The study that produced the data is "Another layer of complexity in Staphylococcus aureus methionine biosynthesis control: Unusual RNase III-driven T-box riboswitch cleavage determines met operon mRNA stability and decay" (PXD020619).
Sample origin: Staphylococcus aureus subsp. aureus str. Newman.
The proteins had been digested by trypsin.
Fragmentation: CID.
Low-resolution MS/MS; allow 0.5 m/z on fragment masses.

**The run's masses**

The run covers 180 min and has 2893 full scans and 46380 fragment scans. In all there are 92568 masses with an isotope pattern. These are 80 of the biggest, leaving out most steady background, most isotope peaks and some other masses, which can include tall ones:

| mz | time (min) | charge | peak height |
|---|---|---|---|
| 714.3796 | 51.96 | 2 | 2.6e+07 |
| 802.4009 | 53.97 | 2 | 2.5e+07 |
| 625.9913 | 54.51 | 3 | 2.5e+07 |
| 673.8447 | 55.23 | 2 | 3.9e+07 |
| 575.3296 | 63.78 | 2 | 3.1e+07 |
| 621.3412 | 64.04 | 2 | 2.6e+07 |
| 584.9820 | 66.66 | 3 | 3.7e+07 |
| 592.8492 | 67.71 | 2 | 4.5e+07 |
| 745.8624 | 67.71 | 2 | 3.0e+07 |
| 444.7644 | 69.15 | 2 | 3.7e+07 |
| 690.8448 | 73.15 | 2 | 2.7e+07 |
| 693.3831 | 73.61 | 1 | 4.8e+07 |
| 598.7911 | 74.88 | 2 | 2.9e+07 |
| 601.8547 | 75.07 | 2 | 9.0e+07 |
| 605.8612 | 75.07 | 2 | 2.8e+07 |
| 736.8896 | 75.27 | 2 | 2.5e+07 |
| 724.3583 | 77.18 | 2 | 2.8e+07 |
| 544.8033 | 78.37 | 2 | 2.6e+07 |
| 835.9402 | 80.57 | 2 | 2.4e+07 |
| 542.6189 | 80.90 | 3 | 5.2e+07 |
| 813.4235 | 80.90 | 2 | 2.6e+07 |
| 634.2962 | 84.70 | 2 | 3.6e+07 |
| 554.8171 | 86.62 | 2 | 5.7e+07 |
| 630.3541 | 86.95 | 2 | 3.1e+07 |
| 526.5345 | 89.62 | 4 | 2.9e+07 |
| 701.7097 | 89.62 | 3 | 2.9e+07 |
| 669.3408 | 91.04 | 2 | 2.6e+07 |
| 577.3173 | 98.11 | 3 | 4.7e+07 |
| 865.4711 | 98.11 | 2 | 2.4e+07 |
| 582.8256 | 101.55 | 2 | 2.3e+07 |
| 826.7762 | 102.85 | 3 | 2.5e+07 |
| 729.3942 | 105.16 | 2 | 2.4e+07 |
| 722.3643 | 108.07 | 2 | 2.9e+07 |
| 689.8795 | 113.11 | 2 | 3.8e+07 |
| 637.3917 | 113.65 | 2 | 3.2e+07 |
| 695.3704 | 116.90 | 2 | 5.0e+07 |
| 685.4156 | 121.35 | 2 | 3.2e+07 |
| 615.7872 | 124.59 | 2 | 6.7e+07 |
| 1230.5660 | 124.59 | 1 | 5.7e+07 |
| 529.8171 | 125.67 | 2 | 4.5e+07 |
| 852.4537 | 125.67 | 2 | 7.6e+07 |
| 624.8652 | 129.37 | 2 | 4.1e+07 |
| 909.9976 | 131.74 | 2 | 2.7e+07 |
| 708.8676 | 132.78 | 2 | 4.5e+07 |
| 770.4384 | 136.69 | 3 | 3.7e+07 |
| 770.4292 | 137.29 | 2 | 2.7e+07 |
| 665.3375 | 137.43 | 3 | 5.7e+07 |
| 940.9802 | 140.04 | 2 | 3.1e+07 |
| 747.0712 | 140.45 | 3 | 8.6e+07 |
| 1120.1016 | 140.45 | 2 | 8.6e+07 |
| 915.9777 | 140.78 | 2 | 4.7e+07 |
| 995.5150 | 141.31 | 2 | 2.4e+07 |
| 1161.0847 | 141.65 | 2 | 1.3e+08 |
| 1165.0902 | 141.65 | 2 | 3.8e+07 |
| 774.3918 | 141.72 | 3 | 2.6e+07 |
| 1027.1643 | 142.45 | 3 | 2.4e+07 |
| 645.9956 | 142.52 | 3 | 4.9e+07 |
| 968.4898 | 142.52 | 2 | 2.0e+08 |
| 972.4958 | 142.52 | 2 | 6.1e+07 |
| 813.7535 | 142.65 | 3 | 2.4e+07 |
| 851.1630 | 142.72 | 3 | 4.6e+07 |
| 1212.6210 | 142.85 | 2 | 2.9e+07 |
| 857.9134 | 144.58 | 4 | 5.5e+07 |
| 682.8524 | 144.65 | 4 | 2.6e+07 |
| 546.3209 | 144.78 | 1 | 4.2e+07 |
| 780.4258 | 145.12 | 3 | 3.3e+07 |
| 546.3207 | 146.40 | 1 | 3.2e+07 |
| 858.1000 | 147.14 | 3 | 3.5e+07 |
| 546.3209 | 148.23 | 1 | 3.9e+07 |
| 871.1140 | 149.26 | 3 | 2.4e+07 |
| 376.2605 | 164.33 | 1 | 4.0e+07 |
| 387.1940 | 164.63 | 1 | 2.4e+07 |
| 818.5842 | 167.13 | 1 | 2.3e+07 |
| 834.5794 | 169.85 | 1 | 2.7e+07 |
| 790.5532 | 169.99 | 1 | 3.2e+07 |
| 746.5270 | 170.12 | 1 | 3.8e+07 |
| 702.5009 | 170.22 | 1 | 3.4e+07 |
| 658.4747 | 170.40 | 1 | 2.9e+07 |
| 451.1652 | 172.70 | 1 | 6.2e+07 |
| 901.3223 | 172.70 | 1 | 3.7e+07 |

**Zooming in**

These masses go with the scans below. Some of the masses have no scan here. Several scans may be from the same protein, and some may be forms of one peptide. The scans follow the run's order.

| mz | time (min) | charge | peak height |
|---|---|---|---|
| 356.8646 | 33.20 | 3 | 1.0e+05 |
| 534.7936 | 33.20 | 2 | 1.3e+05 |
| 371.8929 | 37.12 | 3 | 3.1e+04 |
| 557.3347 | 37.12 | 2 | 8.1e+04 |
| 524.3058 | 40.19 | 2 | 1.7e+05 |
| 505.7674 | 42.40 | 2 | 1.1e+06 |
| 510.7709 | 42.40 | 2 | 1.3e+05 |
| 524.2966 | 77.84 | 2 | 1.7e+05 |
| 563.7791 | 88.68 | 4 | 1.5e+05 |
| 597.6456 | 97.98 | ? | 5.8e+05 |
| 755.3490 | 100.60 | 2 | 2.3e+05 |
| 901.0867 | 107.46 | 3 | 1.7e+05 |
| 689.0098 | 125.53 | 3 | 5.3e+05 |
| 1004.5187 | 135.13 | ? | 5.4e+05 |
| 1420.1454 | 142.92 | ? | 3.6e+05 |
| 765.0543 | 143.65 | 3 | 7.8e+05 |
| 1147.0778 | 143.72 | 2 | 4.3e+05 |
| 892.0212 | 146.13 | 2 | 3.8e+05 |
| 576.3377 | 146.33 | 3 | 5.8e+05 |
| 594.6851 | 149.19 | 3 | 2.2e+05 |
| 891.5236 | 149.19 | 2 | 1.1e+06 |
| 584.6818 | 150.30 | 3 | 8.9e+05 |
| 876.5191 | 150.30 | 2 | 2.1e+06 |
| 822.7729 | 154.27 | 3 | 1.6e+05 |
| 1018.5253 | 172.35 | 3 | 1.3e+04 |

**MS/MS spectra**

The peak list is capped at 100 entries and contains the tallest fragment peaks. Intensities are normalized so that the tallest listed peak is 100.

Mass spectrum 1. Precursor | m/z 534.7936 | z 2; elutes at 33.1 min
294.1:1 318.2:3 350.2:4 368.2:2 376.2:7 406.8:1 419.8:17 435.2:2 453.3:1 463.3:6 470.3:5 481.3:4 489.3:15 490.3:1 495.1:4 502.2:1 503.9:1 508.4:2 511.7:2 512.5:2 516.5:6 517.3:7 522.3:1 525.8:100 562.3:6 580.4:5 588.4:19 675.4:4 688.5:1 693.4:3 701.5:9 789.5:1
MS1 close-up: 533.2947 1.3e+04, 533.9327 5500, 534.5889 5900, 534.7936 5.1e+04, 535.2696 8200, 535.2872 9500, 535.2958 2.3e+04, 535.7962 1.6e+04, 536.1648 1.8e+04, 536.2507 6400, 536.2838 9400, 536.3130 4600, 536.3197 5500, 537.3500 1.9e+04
Putative peptide: ETHLVISNR (almost certain)
Assignments: y(3) (376.2); y(4) (489.3); y(5) (588.4); y(6) (701.5); y(7)^2 (419.8); y(8)^2 (470.3); b(3) (368.2); b(4) (481.3); b(5) (580.4); b(6) (693.4); b(3)-H2O (350.2); b(4)-H2O (463.3); b(5)-H2O (562.3); b(6)-H2O (675.4); parent-H2O^2 (525.8); y(4) isotope (490.3)

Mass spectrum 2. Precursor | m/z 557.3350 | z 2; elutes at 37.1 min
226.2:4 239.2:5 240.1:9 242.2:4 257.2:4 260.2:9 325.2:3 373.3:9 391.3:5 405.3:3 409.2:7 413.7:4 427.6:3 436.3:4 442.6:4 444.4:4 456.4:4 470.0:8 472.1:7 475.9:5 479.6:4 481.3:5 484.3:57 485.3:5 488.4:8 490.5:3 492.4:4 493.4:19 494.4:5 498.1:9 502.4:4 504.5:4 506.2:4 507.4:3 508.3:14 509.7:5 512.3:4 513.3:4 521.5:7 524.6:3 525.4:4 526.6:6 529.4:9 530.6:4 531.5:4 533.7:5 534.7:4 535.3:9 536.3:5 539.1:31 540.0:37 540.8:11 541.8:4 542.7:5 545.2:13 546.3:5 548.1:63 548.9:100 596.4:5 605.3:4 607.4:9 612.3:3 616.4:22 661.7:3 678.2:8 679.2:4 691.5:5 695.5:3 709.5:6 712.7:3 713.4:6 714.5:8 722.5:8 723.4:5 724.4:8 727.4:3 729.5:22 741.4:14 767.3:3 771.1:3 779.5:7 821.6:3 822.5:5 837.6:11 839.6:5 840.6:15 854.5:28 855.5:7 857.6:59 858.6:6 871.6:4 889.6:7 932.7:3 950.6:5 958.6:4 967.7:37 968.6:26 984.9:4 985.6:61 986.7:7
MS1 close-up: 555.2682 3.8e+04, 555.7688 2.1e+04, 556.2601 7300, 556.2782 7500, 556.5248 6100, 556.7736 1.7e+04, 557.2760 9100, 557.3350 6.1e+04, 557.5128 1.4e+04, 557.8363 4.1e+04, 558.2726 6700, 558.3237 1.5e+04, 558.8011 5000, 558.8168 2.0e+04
Putative peptide: KQQINEILK (almost certain)
Assignments: y(2) (260.2); y(3) (373.3); y(4) (502.4); y(5) (616.4); y(6) (729.5); y(7) (857.6); y(8) (985.6); y(8)^2 (493.4); b(2) (257.2); b(5) (612.3); b(6) (741.4); b(7) (854.5); b(8) (967.7); y(2)-H2O (242.2); b(2)-H2O (239.2); b(2)-NH3 (240.1); b(4)-NH3 (481.3); b(6)-NH3 (724.4); b(7)-NH3 (837.6); b(8)-NH3 (950.6); parent-H2O^2 (548.1); b(7) isotope (855.5); y(7) isotope (858.6); b(8) isotope (968.6); y(8) isotope (986.7)

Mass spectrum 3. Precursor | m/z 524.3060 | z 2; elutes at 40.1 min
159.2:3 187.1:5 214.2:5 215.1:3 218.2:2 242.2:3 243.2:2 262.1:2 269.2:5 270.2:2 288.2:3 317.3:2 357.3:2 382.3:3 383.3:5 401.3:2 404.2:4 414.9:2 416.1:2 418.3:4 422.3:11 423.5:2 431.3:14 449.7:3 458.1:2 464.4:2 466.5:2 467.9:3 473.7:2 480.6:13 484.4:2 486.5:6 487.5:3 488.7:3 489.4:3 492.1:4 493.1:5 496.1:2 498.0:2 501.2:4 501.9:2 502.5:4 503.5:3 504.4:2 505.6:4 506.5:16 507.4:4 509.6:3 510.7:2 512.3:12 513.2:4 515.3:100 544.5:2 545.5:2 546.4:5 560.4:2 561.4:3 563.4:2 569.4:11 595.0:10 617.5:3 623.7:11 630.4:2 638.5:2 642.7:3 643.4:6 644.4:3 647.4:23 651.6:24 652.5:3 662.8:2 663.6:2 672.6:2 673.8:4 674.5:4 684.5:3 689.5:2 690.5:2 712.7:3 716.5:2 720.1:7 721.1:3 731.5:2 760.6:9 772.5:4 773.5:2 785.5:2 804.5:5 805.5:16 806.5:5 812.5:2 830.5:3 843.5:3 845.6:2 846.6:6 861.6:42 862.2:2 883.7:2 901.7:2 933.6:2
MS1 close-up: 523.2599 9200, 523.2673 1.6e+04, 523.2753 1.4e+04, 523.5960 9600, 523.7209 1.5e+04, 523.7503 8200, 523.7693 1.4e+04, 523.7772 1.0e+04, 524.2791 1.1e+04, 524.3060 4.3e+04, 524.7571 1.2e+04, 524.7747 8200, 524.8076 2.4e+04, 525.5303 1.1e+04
Putative peptide: SVTLTQTVAK (almost certain)
Assignments: y(2) (218.2); y(3) (317.3); y(4) (418.3); y(5) (546.4); y(6) (647.4); y(7) (760.6); y(8) (861.6); y(8)^2 (431.3); b(3) (288.2); b(7) (731.5); b(8) (830.5); b(9) (901.7); y(8)-H2O (843.5); y(8)-H2O^2 (422.3); b(4)-H2O (383.3); b(8)-H2O (812.5); a(2) (159.2); parent-H2O^2 (515.3)

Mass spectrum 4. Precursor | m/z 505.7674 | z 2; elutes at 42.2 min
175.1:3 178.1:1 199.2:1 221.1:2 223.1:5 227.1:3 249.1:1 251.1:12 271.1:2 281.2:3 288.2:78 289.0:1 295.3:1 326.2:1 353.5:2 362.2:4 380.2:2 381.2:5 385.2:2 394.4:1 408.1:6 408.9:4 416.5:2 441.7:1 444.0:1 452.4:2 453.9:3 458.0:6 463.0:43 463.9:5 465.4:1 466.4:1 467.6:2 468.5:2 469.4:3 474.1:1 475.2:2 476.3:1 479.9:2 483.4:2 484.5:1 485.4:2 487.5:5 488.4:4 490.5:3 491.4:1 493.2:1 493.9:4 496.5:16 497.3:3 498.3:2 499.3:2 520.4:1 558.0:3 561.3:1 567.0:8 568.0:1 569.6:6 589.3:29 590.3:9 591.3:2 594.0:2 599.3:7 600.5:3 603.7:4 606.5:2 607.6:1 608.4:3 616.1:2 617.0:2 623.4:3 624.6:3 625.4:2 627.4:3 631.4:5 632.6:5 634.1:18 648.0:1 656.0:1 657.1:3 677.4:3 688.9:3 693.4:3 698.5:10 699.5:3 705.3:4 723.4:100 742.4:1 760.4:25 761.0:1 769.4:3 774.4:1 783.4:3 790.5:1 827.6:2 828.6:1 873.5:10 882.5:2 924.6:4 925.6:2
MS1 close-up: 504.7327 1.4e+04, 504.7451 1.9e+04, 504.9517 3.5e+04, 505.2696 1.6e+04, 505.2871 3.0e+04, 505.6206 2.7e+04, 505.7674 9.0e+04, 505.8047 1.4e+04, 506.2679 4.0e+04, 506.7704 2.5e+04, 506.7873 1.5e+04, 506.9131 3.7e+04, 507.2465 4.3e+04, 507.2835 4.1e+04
Putative peptide: HLEEVDIR (almost certain)
Assignments: y(1) (175.1); y(2) (288.2); y(5) (631.4); y(6) (760.4); y(7) (873.5); b(2) (251.1); b(5) (608.4); b(6) (723.4); y(4)-NH3 (485.4); b(3)-H2O (362.2); b(6)-H2O (705.3); a(2) (223.1); parent-H2O^2 (496.5)

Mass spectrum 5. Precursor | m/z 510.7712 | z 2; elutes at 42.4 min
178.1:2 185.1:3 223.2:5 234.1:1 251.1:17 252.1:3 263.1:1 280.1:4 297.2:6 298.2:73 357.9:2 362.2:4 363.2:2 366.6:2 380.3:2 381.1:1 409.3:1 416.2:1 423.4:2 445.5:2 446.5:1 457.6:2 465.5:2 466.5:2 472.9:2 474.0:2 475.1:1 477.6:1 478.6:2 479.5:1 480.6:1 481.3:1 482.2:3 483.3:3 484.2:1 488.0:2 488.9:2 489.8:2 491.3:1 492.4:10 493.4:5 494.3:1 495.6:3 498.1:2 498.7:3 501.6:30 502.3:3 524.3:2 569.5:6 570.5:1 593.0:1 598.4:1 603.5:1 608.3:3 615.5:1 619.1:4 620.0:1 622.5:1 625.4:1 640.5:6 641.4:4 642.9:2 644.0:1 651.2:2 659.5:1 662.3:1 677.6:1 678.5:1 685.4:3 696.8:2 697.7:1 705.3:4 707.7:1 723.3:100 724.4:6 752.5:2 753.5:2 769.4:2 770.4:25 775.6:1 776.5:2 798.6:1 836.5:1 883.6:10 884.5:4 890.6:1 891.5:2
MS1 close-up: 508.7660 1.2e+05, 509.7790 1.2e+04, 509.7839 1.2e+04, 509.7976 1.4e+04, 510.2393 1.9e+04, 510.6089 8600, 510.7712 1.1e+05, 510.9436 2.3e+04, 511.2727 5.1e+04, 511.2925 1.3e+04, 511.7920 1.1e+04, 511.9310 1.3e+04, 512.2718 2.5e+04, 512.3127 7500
Compared with scan 4, the neutral mass is about 10.01 Da heavier. The peaks in common include scan 4's b(2), b(5) and b(6). Shifted by that mass: scan 4's y(1) to 185.1, y(2) to 298.2, y(6) to 770.4, y(7) to 883.6.
Putative peptide: HLEEVDIR(+10.01) (almost certain)
Assignments: y(1) (185.1); y(2) (298.2); y(6) (770.4); y(7) (883.6); b(2) (251.1); b(5) (608.3); b(6) (723.3); y(2)-H2O (280.1); y(6)-NH3 (753.5); b(3)-H2O (362.2); b(6)-H2O (705.3); a(2) (223.2); parent-H2O^2 (501.6); b(6) isotope (724.4); y(7) isotope (884.5)

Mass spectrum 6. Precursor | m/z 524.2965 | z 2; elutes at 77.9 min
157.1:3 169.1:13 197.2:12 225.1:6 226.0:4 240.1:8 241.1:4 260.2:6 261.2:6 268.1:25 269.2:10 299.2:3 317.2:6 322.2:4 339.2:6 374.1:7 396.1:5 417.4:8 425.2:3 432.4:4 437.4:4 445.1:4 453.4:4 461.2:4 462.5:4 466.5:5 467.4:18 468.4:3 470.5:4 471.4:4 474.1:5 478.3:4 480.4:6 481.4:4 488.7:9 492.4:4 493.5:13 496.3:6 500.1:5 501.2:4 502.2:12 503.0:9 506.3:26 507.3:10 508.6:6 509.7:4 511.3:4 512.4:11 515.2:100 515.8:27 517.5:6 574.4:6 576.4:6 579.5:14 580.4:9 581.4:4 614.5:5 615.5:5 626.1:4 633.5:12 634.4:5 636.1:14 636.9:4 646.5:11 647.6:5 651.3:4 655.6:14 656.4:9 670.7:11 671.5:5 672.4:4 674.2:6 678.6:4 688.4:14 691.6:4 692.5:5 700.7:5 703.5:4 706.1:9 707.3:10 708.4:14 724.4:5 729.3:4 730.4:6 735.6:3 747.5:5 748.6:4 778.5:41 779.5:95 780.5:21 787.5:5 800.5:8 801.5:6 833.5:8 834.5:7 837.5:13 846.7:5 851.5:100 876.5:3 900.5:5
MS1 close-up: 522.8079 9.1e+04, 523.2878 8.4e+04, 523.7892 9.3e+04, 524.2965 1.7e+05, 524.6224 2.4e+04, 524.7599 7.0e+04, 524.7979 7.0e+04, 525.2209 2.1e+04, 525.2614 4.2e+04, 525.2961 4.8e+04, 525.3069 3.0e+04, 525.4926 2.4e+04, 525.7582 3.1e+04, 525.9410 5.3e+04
Putative peptide: (+26.02)-AVYNSILNK (more likely than not)
Assignments: y(2) (261.2); y(3) (374.1); y(5) (574.4); y(6) (688.4); y(7) (851.5); b(2) (197.2); b(4) (474.1); b(6) (674.2); b(7) (787.5); y(7)-H2O (833.5); a(2) (169.1); parent-H2O^2 (515.2)

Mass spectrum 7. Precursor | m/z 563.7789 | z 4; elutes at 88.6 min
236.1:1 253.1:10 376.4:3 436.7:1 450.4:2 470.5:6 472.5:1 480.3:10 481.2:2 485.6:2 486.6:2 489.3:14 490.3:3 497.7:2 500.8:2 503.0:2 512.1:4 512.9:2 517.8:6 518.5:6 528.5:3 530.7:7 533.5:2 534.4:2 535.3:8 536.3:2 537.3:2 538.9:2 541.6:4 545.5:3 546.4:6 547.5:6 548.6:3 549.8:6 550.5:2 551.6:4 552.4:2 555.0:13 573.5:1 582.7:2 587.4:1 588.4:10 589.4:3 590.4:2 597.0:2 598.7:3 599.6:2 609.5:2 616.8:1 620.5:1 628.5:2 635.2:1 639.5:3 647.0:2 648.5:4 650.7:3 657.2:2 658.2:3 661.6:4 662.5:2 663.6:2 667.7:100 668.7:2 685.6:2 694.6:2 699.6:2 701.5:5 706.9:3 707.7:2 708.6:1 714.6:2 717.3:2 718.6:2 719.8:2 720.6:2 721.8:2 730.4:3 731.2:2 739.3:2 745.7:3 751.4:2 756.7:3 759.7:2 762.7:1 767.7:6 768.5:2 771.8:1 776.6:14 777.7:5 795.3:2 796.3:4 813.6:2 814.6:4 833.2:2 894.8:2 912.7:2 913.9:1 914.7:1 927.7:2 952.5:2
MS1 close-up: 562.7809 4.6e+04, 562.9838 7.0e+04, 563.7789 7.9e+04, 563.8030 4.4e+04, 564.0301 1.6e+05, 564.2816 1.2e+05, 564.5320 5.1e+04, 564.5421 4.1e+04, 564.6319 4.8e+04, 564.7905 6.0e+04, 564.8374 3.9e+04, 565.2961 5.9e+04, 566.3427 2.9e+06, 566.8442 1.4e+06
Relative to scan 1, this peptide measures about 1183.51 Da heavier. The peaks in common include scan 1's y(4), y(5) and y(6).
Putative peptide: DHPDYADLEKETHLVISNR (almost certain)
Assignments: y(4) (489.3); y(5) (588.4); y(6) (701.5); y(9)^2 (535.3); y(12)^3 (480.3); y(17)^3 (667.7); b(2) (253.1); b(13)^2 (776.6); y(4) isotope (490.3); y(5) isotope (589.4)

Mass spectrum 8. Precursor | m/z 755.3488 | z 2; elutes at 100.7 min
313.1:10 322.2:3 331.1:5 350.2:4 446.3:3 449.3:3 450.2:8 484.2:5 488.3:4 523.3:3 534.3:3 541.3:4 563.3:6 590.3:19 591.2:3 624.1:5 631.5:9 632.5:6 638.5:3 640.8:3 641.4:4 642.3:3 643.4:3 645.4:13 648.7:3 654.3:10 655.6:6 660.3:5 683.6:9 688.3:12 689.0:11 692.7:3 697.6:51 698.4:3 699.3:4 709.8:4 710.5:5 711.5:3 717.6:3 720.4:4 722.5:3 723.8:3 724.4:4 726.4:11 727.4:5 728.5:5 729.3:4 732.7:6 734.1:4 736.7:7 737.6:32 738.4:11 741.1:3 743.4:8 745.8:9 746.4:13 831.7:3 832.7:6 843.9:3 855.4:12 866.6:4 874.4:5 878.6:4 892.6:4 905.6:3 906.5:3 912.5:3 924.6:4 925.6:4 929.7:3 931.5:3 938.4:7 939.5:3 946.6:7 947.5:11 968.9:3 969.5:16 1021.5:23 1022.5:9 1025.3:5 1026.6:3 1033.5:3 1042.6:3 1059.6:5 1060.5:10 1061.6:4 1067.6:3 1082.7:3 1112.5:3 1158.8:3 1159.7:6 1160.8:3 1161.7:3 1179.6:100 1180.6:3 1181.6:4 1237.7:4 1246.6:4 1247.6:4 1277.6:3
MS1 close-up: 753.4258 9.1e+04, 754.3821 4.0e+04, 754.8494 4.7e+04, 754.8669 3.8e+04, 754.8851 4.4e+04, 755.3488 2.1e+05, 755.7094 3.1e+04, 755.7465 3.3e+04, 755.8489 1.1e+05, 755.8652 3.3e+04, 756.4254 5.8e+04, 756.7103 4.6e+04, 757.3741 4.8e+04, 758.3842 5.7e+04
Putative peptide: N(+0.98)SQPLNEYIDGMK (highly likely) or NSQ(+0.98)PLNEYIDGMK (less likely)
Assignments, assuming the first: y(4) (450.2); y(5) (563.3); y(6) (726.4); y(7) (855.4); y(8) (969.5); y(10) (1179.6); y(10)^2 (590.3); y(11)^2 (654.3); y(12)^2 (697.6); b(3) (331.1); b(5) (541.3); b(8) (947.5); b(9) (1060.5); y(11)-H2O^2 (645.4); y(12)-H2O^2 (689.0); b(3)-H2O (313.1); b(5)-H2O (523.3); parent-H2O^2 (746.4); y(6) isotope (727.4); b(9) isotope (1061.6); y(10) isotope (1180.6)

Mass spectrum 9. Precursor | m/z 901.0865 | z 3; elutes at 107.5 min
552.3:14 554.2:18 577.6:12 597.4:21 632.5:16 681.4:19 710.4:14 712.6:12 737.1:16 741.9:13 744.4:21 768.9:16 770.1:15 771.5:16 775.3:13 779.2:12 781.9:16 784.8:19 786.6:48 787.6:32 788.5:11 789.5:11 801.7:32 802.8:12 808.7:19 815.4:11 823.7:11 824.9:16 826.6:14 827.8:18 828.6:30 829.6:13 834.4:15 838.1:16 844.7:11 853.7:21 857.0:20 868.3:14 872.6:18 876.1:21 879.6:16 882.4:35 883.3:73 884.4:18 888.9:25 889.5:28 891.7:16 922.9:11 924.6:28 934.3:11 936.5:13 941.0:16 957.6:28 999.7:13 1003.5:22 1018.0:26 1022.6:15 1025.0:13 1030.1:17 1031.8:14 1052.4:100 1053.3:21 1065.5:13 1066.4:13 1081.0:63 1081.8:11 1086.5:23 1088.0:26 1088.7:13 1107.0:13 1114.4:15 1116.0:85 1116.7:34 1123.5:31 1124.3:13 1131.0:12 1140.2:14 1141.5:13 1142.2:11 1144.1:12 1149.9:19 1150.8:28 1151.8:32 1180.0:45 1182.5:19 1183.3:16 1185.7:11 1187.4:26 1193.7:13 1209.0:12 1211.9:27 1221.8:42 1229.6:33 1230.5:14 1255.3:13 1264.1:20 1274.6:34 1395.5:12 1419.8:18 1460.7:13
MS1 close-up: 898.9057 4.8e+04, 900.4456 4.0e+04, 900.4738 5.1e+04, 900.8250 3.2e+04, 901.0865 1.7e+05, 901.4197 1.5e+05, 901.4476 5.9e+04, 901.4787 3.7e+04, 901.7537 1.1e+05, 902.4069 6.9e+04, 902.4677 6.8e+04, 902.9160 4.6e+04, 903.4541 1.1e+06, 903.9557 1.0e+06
Putative peptide: TIDELKDN(+0.98)GFWVAGTEANNATDYR (highly likely)
Assignments: y(4) (554.2); b(7) (815.4); b(12) (1419.8); b(12)^2 (710.4); b(15)^2 (824.9); b(16)^2 (889.5); b(22)^2 (1182.5); b(23)^2 (1264.1); b(21)-H2O^2 (1116.0); y(19)^2 or b(20)-H2O^2 (1065.5)

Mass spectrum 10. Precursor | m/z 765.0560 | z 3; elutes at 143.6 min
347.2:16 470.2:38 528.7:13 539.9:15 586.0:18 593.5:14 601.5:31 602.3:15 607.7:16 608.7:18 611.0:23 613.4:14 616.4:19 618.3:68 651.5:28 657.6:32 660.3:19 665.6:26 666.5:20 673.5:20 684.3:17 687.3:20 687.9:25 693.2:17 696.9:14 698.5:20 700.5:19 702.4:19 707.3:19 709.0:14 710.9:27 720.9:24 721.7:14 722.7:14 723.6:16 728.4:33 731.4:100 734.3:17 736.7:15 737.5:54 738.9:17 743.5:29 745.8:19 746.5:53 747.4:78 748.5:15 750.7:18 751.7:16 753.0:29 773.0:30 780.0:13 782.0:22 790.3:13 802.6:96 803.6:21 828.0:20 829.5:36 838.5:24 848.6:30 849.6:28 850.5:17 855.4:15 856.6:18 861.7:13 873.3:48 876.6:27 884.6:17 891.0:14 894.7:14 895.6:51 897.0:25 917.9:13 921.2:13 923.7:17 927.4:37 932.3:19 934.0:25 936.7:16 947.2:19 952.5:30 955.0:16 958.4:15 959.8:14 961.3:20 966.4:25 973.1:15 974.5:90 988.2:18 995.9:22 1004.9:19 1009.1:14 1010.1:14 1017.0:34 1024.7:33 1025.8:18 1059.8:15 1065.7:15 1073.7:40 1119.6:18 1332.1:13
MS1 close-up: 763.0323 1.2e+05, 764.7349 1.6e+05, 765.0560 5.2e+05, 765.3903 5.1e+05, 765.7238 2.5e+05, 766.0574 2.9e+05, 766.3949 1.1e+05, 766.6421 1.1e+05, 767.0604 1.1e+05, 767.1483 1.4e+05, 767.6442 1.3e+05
Putative peptide: MEGLFNAIKDTVTAAINNDGAK (almost certain)
Assignments: y(6) (618.3); y(7) (731.4); y(8) (802.6); y(9) (873.3); y(10) (974.5); y(11) (1073.7); y(18)^2 (932.3); y(20)^2 (1017.0); b(10) (1119.6); b(11)^2 (611.0); b(12)^2 (660.3); b(13)^2 (710.9); b(14)^2 (746.5); b(15)^2 (782.0); b(16)^2 (838.5); b(17)^2 (895.6); b(18)^2 (952.5); b(19)^2 (1010.1); b(14)-H2O^2 (737.5); b(16)-H2O^2 (829.5); y(8) isotope (803.6)

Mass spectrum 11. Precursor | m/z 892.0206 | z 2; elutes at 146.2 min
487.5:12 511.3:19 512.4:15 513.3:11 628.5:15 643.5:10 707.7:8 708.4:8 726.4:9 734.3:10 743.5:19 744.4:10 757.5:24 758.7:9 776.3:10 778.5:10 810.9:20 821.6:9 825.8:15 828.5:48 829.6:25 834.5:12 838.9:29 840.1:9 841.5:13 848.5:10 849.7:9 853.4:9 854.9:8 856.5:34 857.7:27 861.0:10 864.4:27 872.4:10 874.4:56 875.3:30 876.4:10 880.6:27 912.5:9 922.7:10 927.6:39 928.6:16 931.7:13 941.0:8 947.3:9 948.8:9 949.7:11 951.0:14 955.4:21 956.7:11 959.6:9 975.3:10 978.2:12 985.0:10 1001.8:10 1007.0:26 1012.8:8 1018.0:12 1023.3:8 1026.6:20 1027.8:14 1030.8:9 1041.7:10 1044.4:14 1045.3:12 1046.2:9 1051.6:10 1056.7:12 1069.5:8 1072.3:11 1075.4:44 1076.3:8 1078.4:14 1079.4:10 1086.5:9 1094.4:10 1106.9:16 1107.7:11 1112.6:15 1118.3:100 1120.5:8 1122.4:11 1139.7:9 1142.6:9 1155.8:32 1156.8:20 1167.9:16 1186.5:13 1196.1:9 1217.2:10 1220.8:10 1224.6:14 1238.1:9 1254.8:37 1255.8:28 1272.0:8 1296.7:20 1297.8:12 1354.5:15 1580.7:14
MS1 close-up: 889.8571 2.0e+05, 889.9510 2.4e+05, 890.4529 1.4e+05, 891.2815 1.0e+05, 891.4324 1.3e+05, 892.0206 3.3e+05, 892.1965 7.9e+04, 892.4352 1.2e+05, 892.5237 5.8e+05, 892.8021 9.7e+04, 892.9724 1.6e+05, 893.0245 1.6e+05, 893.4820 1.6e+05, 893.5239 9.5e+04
Putative peptide: (+57.02)-LGTSIVDIVANGVGLLGK (more likely than not)
Assignments: y(5) (487.5); y(7) (643.5); y(8) (757.5); y(9) (828.5); y(10) (927.6); y(12) (1155.8); y(13) (1254.8); y(16)^2 (778.5); b(7) (743.5); b(8) (856.5); b(10) (1026.6); b(13) (1296.7); b(5)-H2O (511.3); b(7) isotope (744.4); y(8) isotope (758.7); y(9) isotope (829.6); y(10) isotope (928.6); b(10) isotope (1027.8); y(12) isotope (1156.8); y(13) isotope (1255.8); b(13) isotope (1297.8)

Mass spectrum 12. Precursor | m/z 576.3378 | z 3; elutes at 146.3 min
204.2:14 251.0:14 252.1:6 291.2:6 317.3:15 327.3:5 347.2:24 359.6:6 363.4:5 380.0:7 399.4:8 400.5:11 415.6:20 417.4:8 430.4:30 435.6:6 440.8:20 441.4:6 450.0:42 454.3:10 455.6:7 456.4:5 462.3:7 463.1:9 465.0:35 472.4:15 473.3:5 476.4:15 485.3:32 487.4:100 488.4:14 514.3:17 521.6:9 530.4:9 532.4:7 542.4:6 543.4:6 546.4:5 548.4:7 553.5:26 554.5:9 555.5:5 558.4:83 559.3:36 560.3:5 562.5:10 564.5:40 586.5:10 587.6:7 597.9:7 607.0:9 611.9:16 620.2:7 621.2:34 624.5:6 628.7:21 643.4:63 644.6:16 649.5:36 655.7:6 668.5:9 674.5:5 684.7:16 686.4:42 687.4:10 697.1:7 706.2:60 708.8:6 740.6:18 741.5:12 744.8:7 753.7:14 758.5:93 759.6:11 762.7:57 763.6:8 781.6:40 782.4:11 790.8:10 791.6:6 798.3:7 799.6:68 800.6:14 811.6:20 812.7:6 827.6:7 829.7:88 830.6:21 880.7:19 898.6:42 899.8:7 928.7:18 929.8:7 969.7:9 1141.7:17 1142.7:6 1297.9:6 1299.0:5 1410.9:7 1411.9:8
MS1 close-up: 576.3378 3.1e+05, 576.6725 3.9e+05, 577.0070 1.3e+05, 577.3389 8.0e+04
Putative peptide: LGTSIVDIVAN(+0.98)GVGLLGK (almost certain)
Assignments: y(2) (204.2); y(3) (317.3); y(4) (430.4); y(5) (487.4); y(6) (586.5); y(7) (643.4); y(8) (758.5); y(9) (829.7); y(9)^2 (415.6); y(10) (928.7); y(10)^2 (465.0); y(11)^2 (521.6); y(13)^2 (628.7); b(5) (472.4); b(7) (686.4); b(8) (799.6); b(8)^2 (400.5); b(9) (898.6); b(9)^2 (450.0); b(10) (969.7); b(10)^2 (485.3); b(12) (1141.7); b(13)^2 (621.2); b(14) (1297.9); b(14)^2 (649.5); b(15) (1410.9); b(15)^2 (706.2); b(16)^2 (762.7); b(5)-H2O (454.3); b(6)-H2O (553.5); b(7)-H2O (668.5); b(10)-H2O^2 (476.4); b(12)-H2O^2 (562.5); b(13)-H2O^2 (611.9); b(15)-H2O^2 (697.1); b(16)-H2O^2 (753.7); b(5) isotope (473.3); y(5) isotope (488.4); b(6)-H2O isotope (554.5); y(7) isotope (644.6); b(7) isotope (687.4); y(8) isotope (759.6); b(8) isotope (800.6); y(9) isotope (830.6); y(10) isotope (929.8); b(12) isotope (1142.7); b(14) isotope (1299.0)

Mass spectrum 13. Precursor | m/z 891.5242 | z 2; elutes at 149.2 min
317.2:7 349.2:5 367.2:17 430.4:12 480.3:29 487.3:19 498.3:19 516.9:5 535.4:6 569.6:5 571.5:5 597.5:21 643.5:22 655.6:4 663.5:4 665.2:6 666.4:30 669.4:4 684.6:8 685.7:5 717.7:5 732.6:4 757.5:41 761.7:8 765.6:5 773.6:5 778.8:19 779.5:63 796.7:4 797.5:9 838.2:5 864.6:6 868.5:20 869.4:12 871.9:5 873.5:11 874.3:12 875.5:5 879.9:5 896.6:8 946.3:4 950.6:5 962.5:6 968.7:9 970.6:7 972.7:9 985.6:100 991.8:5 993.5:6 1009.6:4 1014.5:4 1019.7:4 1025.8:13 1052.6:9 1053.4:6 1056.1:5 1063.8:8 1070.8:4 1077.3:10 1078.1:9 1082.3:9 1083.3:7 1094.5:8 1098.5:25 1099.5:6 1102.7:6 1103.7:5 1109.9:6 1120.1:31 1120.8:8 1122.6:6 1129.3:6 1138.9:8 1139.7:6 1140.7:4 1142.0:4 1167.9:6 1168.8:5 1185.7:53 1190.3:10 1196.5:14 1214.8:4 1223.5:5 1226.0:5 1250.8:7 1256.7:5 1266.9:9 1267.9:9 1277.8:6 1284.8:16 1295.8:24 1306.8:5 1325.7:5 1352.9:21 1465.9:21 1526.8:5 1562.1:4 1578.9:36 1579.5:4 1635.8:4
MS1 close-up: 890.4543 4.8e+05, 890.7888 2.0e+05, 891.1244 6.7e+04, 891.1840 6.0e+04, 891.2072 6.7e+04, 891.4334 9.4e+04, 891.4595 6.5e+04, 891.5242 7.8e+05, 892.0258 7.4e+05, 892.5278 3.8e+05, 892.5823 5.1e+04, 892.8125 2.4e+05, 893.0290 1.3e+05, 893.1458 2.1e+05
Putative peptide: (+26.02)-LGTSIVSIVENGVGLLGK (highly likely)
Assignments: y(3) (317.2); y(4) (430.4); y(5) (487.3); y(7) (643.5); y(8) (757.5); y(10) (985.6); y(12) (1185.7); y(13) (1284.8); b(5) (498.3); b(6) (597.5); b(7) (684.6); b(8) (797.5); b(9) (896.6); b(10) (1025.8); b(11) (1139.7); b(13) (1295.8); b(15) (1465.9); b(16) (1578.9); y(10)-NH3 (968.7); y(13)-H2O (1266.9); b(4)-H2O (367.2); b(5)-H2O (480.3); b(7)-H2O (666.4); b(8)-H2O (779.5); b(11)-NH3 (1122.6); b(13)-H2O (1277.8); b(7) isotope (685.7); b(11) isotope (1140.7)

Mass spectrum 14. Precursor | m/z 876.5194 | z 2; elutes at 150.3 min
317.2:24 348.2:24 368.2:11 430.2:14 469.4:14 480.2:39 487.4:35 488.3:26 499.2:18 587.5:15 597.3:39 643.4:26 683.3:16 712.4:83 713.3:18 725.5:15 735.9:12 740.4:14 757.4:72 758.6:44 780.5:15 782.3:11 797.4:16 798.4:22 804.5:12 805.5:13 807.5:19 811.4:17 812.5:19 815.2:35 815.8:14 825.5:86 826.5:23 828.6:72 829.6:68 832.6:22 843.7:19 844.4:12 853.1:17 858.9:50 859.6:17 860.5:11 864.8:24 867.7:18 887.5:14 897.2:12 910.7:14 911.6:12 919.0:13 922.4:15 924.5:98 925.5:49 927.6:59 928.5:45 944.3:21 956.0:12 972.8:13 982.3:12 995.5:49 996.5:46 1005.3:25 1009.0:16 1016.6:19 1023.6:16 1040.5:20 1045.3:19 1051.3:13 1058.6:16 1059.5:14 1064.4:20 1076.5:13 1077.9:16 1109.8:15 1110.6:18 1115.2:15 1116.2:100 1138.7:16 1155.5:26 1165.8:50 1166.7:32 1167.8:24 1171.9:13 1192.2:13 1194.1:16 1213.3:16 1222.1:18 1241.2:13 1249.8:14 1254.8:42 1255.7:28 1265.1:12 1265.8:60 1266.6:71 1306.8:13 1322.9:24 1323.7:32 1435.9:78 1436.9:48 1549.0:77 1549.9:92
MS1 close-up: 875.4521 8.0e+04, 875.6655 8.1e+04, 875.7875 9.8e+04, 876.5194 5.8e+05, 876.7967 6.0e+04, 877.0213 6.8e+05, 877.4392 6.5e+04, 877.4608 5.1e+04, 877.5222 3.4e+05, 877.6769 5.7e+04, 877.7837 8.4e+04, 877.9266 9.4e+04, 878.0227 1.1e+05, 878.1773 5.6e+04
Against scan 12, this peptide measures about 25.03 Da heavier. Shared peaks include that scan's y(3), y(4), y(5) and y(7). Shifted by that mass: scan 12's b(14) to 1322.9, b(15) to 1435.9.
Putative peptide: (+26.02)-LGTSIVDIVANGVGLLGK (highly likely)
Assignments: y(3) (317.2); y(4) (430.2); y(5) (487.4); y(7) (643.4); y(8) (757.4); y(9) (828.6); y(10) (927.6); y(13) (1254.8); b(6) (597.3); b(7) (712.4); b(8) (825.5); b(9) (924.5); b(11) (1109.8); b(13) (1265.8); b(14) (1322.9); b(15) (1435.9); b(16) (1549.0); y(5)-H2O (469.4); y(11)-NH3 (1023.6); b(5)-H2O (480.2); b(8)-H2O (807.5); a(8) (797.4); y(12)-NH3 or a(12) (1138.7); parent-H2O^2 (867.7); b(7) isotope (713.3); y(8) isotope (758.6); b(8) isotope (826.5); b(9) isotope (925.5); y(10) isotope (928.5); y(13) isotope (1255.7); b(15) isotope (1436.9); b(16) isotope (1549.9)

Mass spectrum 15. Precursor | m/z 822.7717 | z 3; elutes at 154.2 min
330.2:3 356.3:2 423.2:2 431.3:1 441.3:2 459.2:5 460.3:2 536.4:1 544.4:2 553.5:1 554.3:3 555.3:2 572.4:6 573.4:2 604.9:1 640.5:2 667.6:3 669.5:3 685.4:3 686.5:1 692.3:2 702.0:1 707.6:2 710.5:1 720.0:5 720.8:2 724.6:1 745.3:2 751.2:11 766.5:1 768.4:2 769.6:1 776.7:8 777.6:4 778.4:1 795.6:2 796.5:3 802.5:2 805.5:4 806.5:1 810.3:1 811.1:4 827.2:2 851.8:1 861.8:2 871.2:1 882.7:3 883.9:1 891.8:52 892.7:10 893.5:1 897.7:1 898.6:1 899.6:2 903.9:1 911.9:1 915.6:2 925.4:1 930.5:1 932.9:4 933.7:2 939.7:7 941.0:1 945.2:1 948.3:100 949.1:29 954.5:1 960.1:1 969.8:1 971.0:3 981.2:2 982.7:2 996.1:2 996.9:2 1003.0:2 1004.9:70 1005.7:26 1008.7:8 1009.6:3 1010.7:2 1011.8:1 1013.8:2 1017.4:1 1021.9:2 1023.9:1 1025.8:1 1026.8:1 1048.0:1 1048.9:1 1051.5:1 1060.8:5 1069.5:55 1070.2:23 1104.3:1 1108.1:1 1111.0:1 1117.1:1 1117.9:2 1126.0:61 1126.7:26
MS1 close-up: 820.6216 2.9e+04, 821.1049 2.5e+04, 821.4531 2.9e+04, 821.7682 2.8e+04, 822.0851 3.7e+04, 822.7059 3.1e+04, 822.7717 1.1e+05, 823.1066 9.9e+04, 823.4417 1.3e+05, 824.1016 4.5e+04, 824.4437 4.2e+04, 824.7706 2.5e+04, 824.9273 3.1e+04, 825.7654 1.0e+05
Putative peptide: SELEIIETLTEVVNQIIHEEK (almost certain)
Assignments: y(11)^2 (669.5); y(13)^2 (776.7); y(15)^2 (891.8); y(16)^2 (948.3); y(17)^2 (1004.9); y(18)^2 (1069.5); y(19)^2 (1126.0); b(3) (330.2); b(4) (459.2); b(5) (572.4); b(6) (685.4); b(4)-H2O (441.3); b(5)-H2O (554.3); b(7)-H2O (796.5); y(19)^3 or y(6)-NH3 (751.2); b(4) isotope (460.3); b(5) isotope (573.4); b(6) isotope (686.5)

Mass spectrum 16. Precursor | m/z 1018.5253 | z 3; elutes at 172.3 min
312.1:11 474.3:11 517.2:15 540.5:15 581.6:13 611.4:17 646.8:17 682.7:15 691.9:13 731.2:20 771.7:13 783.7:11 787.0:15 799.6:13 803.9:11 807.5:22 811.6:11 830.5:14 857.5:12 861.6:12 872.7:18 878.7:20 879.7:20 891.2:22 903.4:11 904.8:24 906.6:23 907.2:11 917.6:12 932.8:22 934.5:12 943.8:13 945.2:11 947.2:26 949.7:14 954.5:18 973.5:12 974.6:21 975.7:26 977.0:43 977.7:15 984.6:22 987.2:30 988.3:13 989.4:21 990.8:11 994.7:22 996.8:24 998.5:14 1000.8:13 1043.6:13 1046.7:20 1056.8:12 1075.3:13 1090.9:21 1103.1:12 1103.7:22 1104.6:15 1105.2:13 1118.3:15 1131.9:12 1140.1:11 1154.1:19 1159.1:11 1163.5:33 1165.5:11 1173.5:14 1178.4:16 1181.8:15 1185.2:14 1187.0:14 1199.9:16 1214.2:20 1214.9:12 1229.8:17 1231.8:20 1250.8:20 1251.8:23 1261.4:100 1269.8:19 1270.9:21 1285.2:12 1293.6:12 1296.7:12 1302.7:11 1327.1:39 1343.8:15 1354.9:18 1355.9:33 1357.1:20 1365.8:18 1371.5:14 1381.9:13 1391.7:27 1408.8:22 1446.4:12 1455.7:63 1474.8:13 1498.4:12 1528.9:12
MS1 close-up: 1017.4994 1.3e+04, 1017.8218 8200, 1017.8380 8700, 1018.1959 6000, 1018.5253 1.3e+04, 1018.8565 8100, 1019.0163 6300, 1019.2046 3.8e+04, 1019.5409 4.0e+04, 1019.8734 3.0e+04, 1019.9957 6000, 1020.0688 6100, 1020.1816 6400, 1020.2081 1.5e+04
Putative peptide: no peptide assigned

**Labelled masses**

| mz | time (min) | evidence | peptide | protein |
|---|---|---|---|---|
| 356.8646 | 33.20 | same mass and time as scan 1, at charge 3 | ETHLVISNR | Thioredoxin (W8UWE2) |
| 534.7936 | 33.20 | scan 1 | ETHLVISNR | Thioredoxin (W8UWE2) |
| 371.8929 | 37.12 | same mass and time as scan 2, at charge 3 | KQQINEILK | NWMN_0494 (or a close relative) |
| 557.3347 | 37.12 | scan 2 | KQQINEILK | NWMN_0494 (or a close relative) |
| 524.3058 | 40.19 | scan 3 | SVTLTQTVAK | NWMN_0494 (or a close relative) |
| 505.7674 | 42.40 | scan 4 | HLEEVDIR | Uncharacterized protein (A0A0H3K6X7) |
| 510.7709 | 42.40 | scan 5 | HLEEVDIR(+10.01) | Uncharacterized protein (A0A0H3K6X7) |
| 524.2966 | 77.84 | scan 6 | (+26.02)-AVYNSILNK (uncertain) | Thioredoxin (W8UWE2), if the peptide is right |
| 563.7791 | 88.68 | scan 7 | DHPDYADLEKETHLVISNR | Thioredoxin (W8UWE2) |
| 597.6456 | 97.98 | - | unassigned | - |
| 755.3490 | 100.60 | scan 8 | N(+0.98)SQPLNEYIDGMK (site uncertain) | Thioredoxin (W8UWE2) |
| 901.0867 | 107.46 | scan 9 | TIDELKDN(+0.98)GFWVAGTEANNATDYR | NWMN_0494 (or a close relative) |
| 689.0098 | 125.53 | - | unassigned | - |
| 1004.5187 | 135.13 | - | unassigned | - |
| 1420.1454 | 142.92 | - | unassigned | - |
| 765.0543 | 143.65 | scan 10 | MEGLFNAIKDTVTAAINNDGAK | Phenol-soluble modulin beta 1 (A0A0H3KCA8) |
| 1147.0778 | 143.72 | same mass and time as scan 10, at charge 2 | MEGLFNAIKDTVTAAINNDGAK | Phenol-soluble modulin beta 1 (A0A0H3KCA8) |
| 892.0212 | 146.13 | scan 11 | (+57.02)-LGTSIVDIVANGVGLLGK (uncertain) | a variant or close relative of Phenol-soluble modulin beta 1 (A0A0H3KCA8), if the peptide is right |
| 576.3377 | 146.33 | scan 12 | LGTSIVDIVAN(+0.98)GVGLLGK | a variant or close relative of Phenol-soluble modulin beta 1 (A0A0H3KCA8) |
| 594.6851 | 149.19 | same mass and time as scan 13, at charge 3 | (+26.02)-LGTSIVSIVENGVGLLGK | Phenol-soluble modulin beta 1 (A0A0H3KCA8) |
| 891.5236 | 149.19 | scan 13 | (+26.02)-LGTSIVSIVENGVGLLGK | Phenol-soluble modulin beta 1 (A0A0H3KCA8) |
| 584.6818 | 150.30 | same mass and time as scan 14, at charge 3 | (+26.02)-LGTSIVDIVANGVGLLGK | a variant or close relative of Phenol-soluble modulin beta 1 (A0A0H3KCA8) |
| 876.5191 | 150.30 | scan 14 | (+26.02)-LGTSIVDIVANGVGLLGK | a variant or close relative of Phenol-soluble modulin beta 1 (A0A0H3KCA8) |
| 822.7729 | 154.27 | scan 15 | SELEIIETLTEVVNQIIHEEK | mcsB |
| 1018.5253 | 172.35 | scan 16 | unassigned | - |

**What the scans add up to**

- Scans 1, 7 and 8: 3 peptides of Thioredoxin (ACR79_12645, W8UWE2). These scans cover residues 10-22 and 147-165 of its 187 residues. Scan 6 may belong here too.
- Scans 2, 3 and 9: 3 peptides of Putative TrmH family tRNA/rRNA methyltransferase (NWMN_0494, Q9AGT0). These scans cover residues 33-41, 131-140 and 160-183 of its 248 residues. Each could also come from a close relative.
- Scans 10, 12, 13 and 14: 3 peptides of Phenol-soluble modulin beta 1 (NWMN_1084, A0A0H3KCA8) or of its close relatives. Scan 11 may belong here too.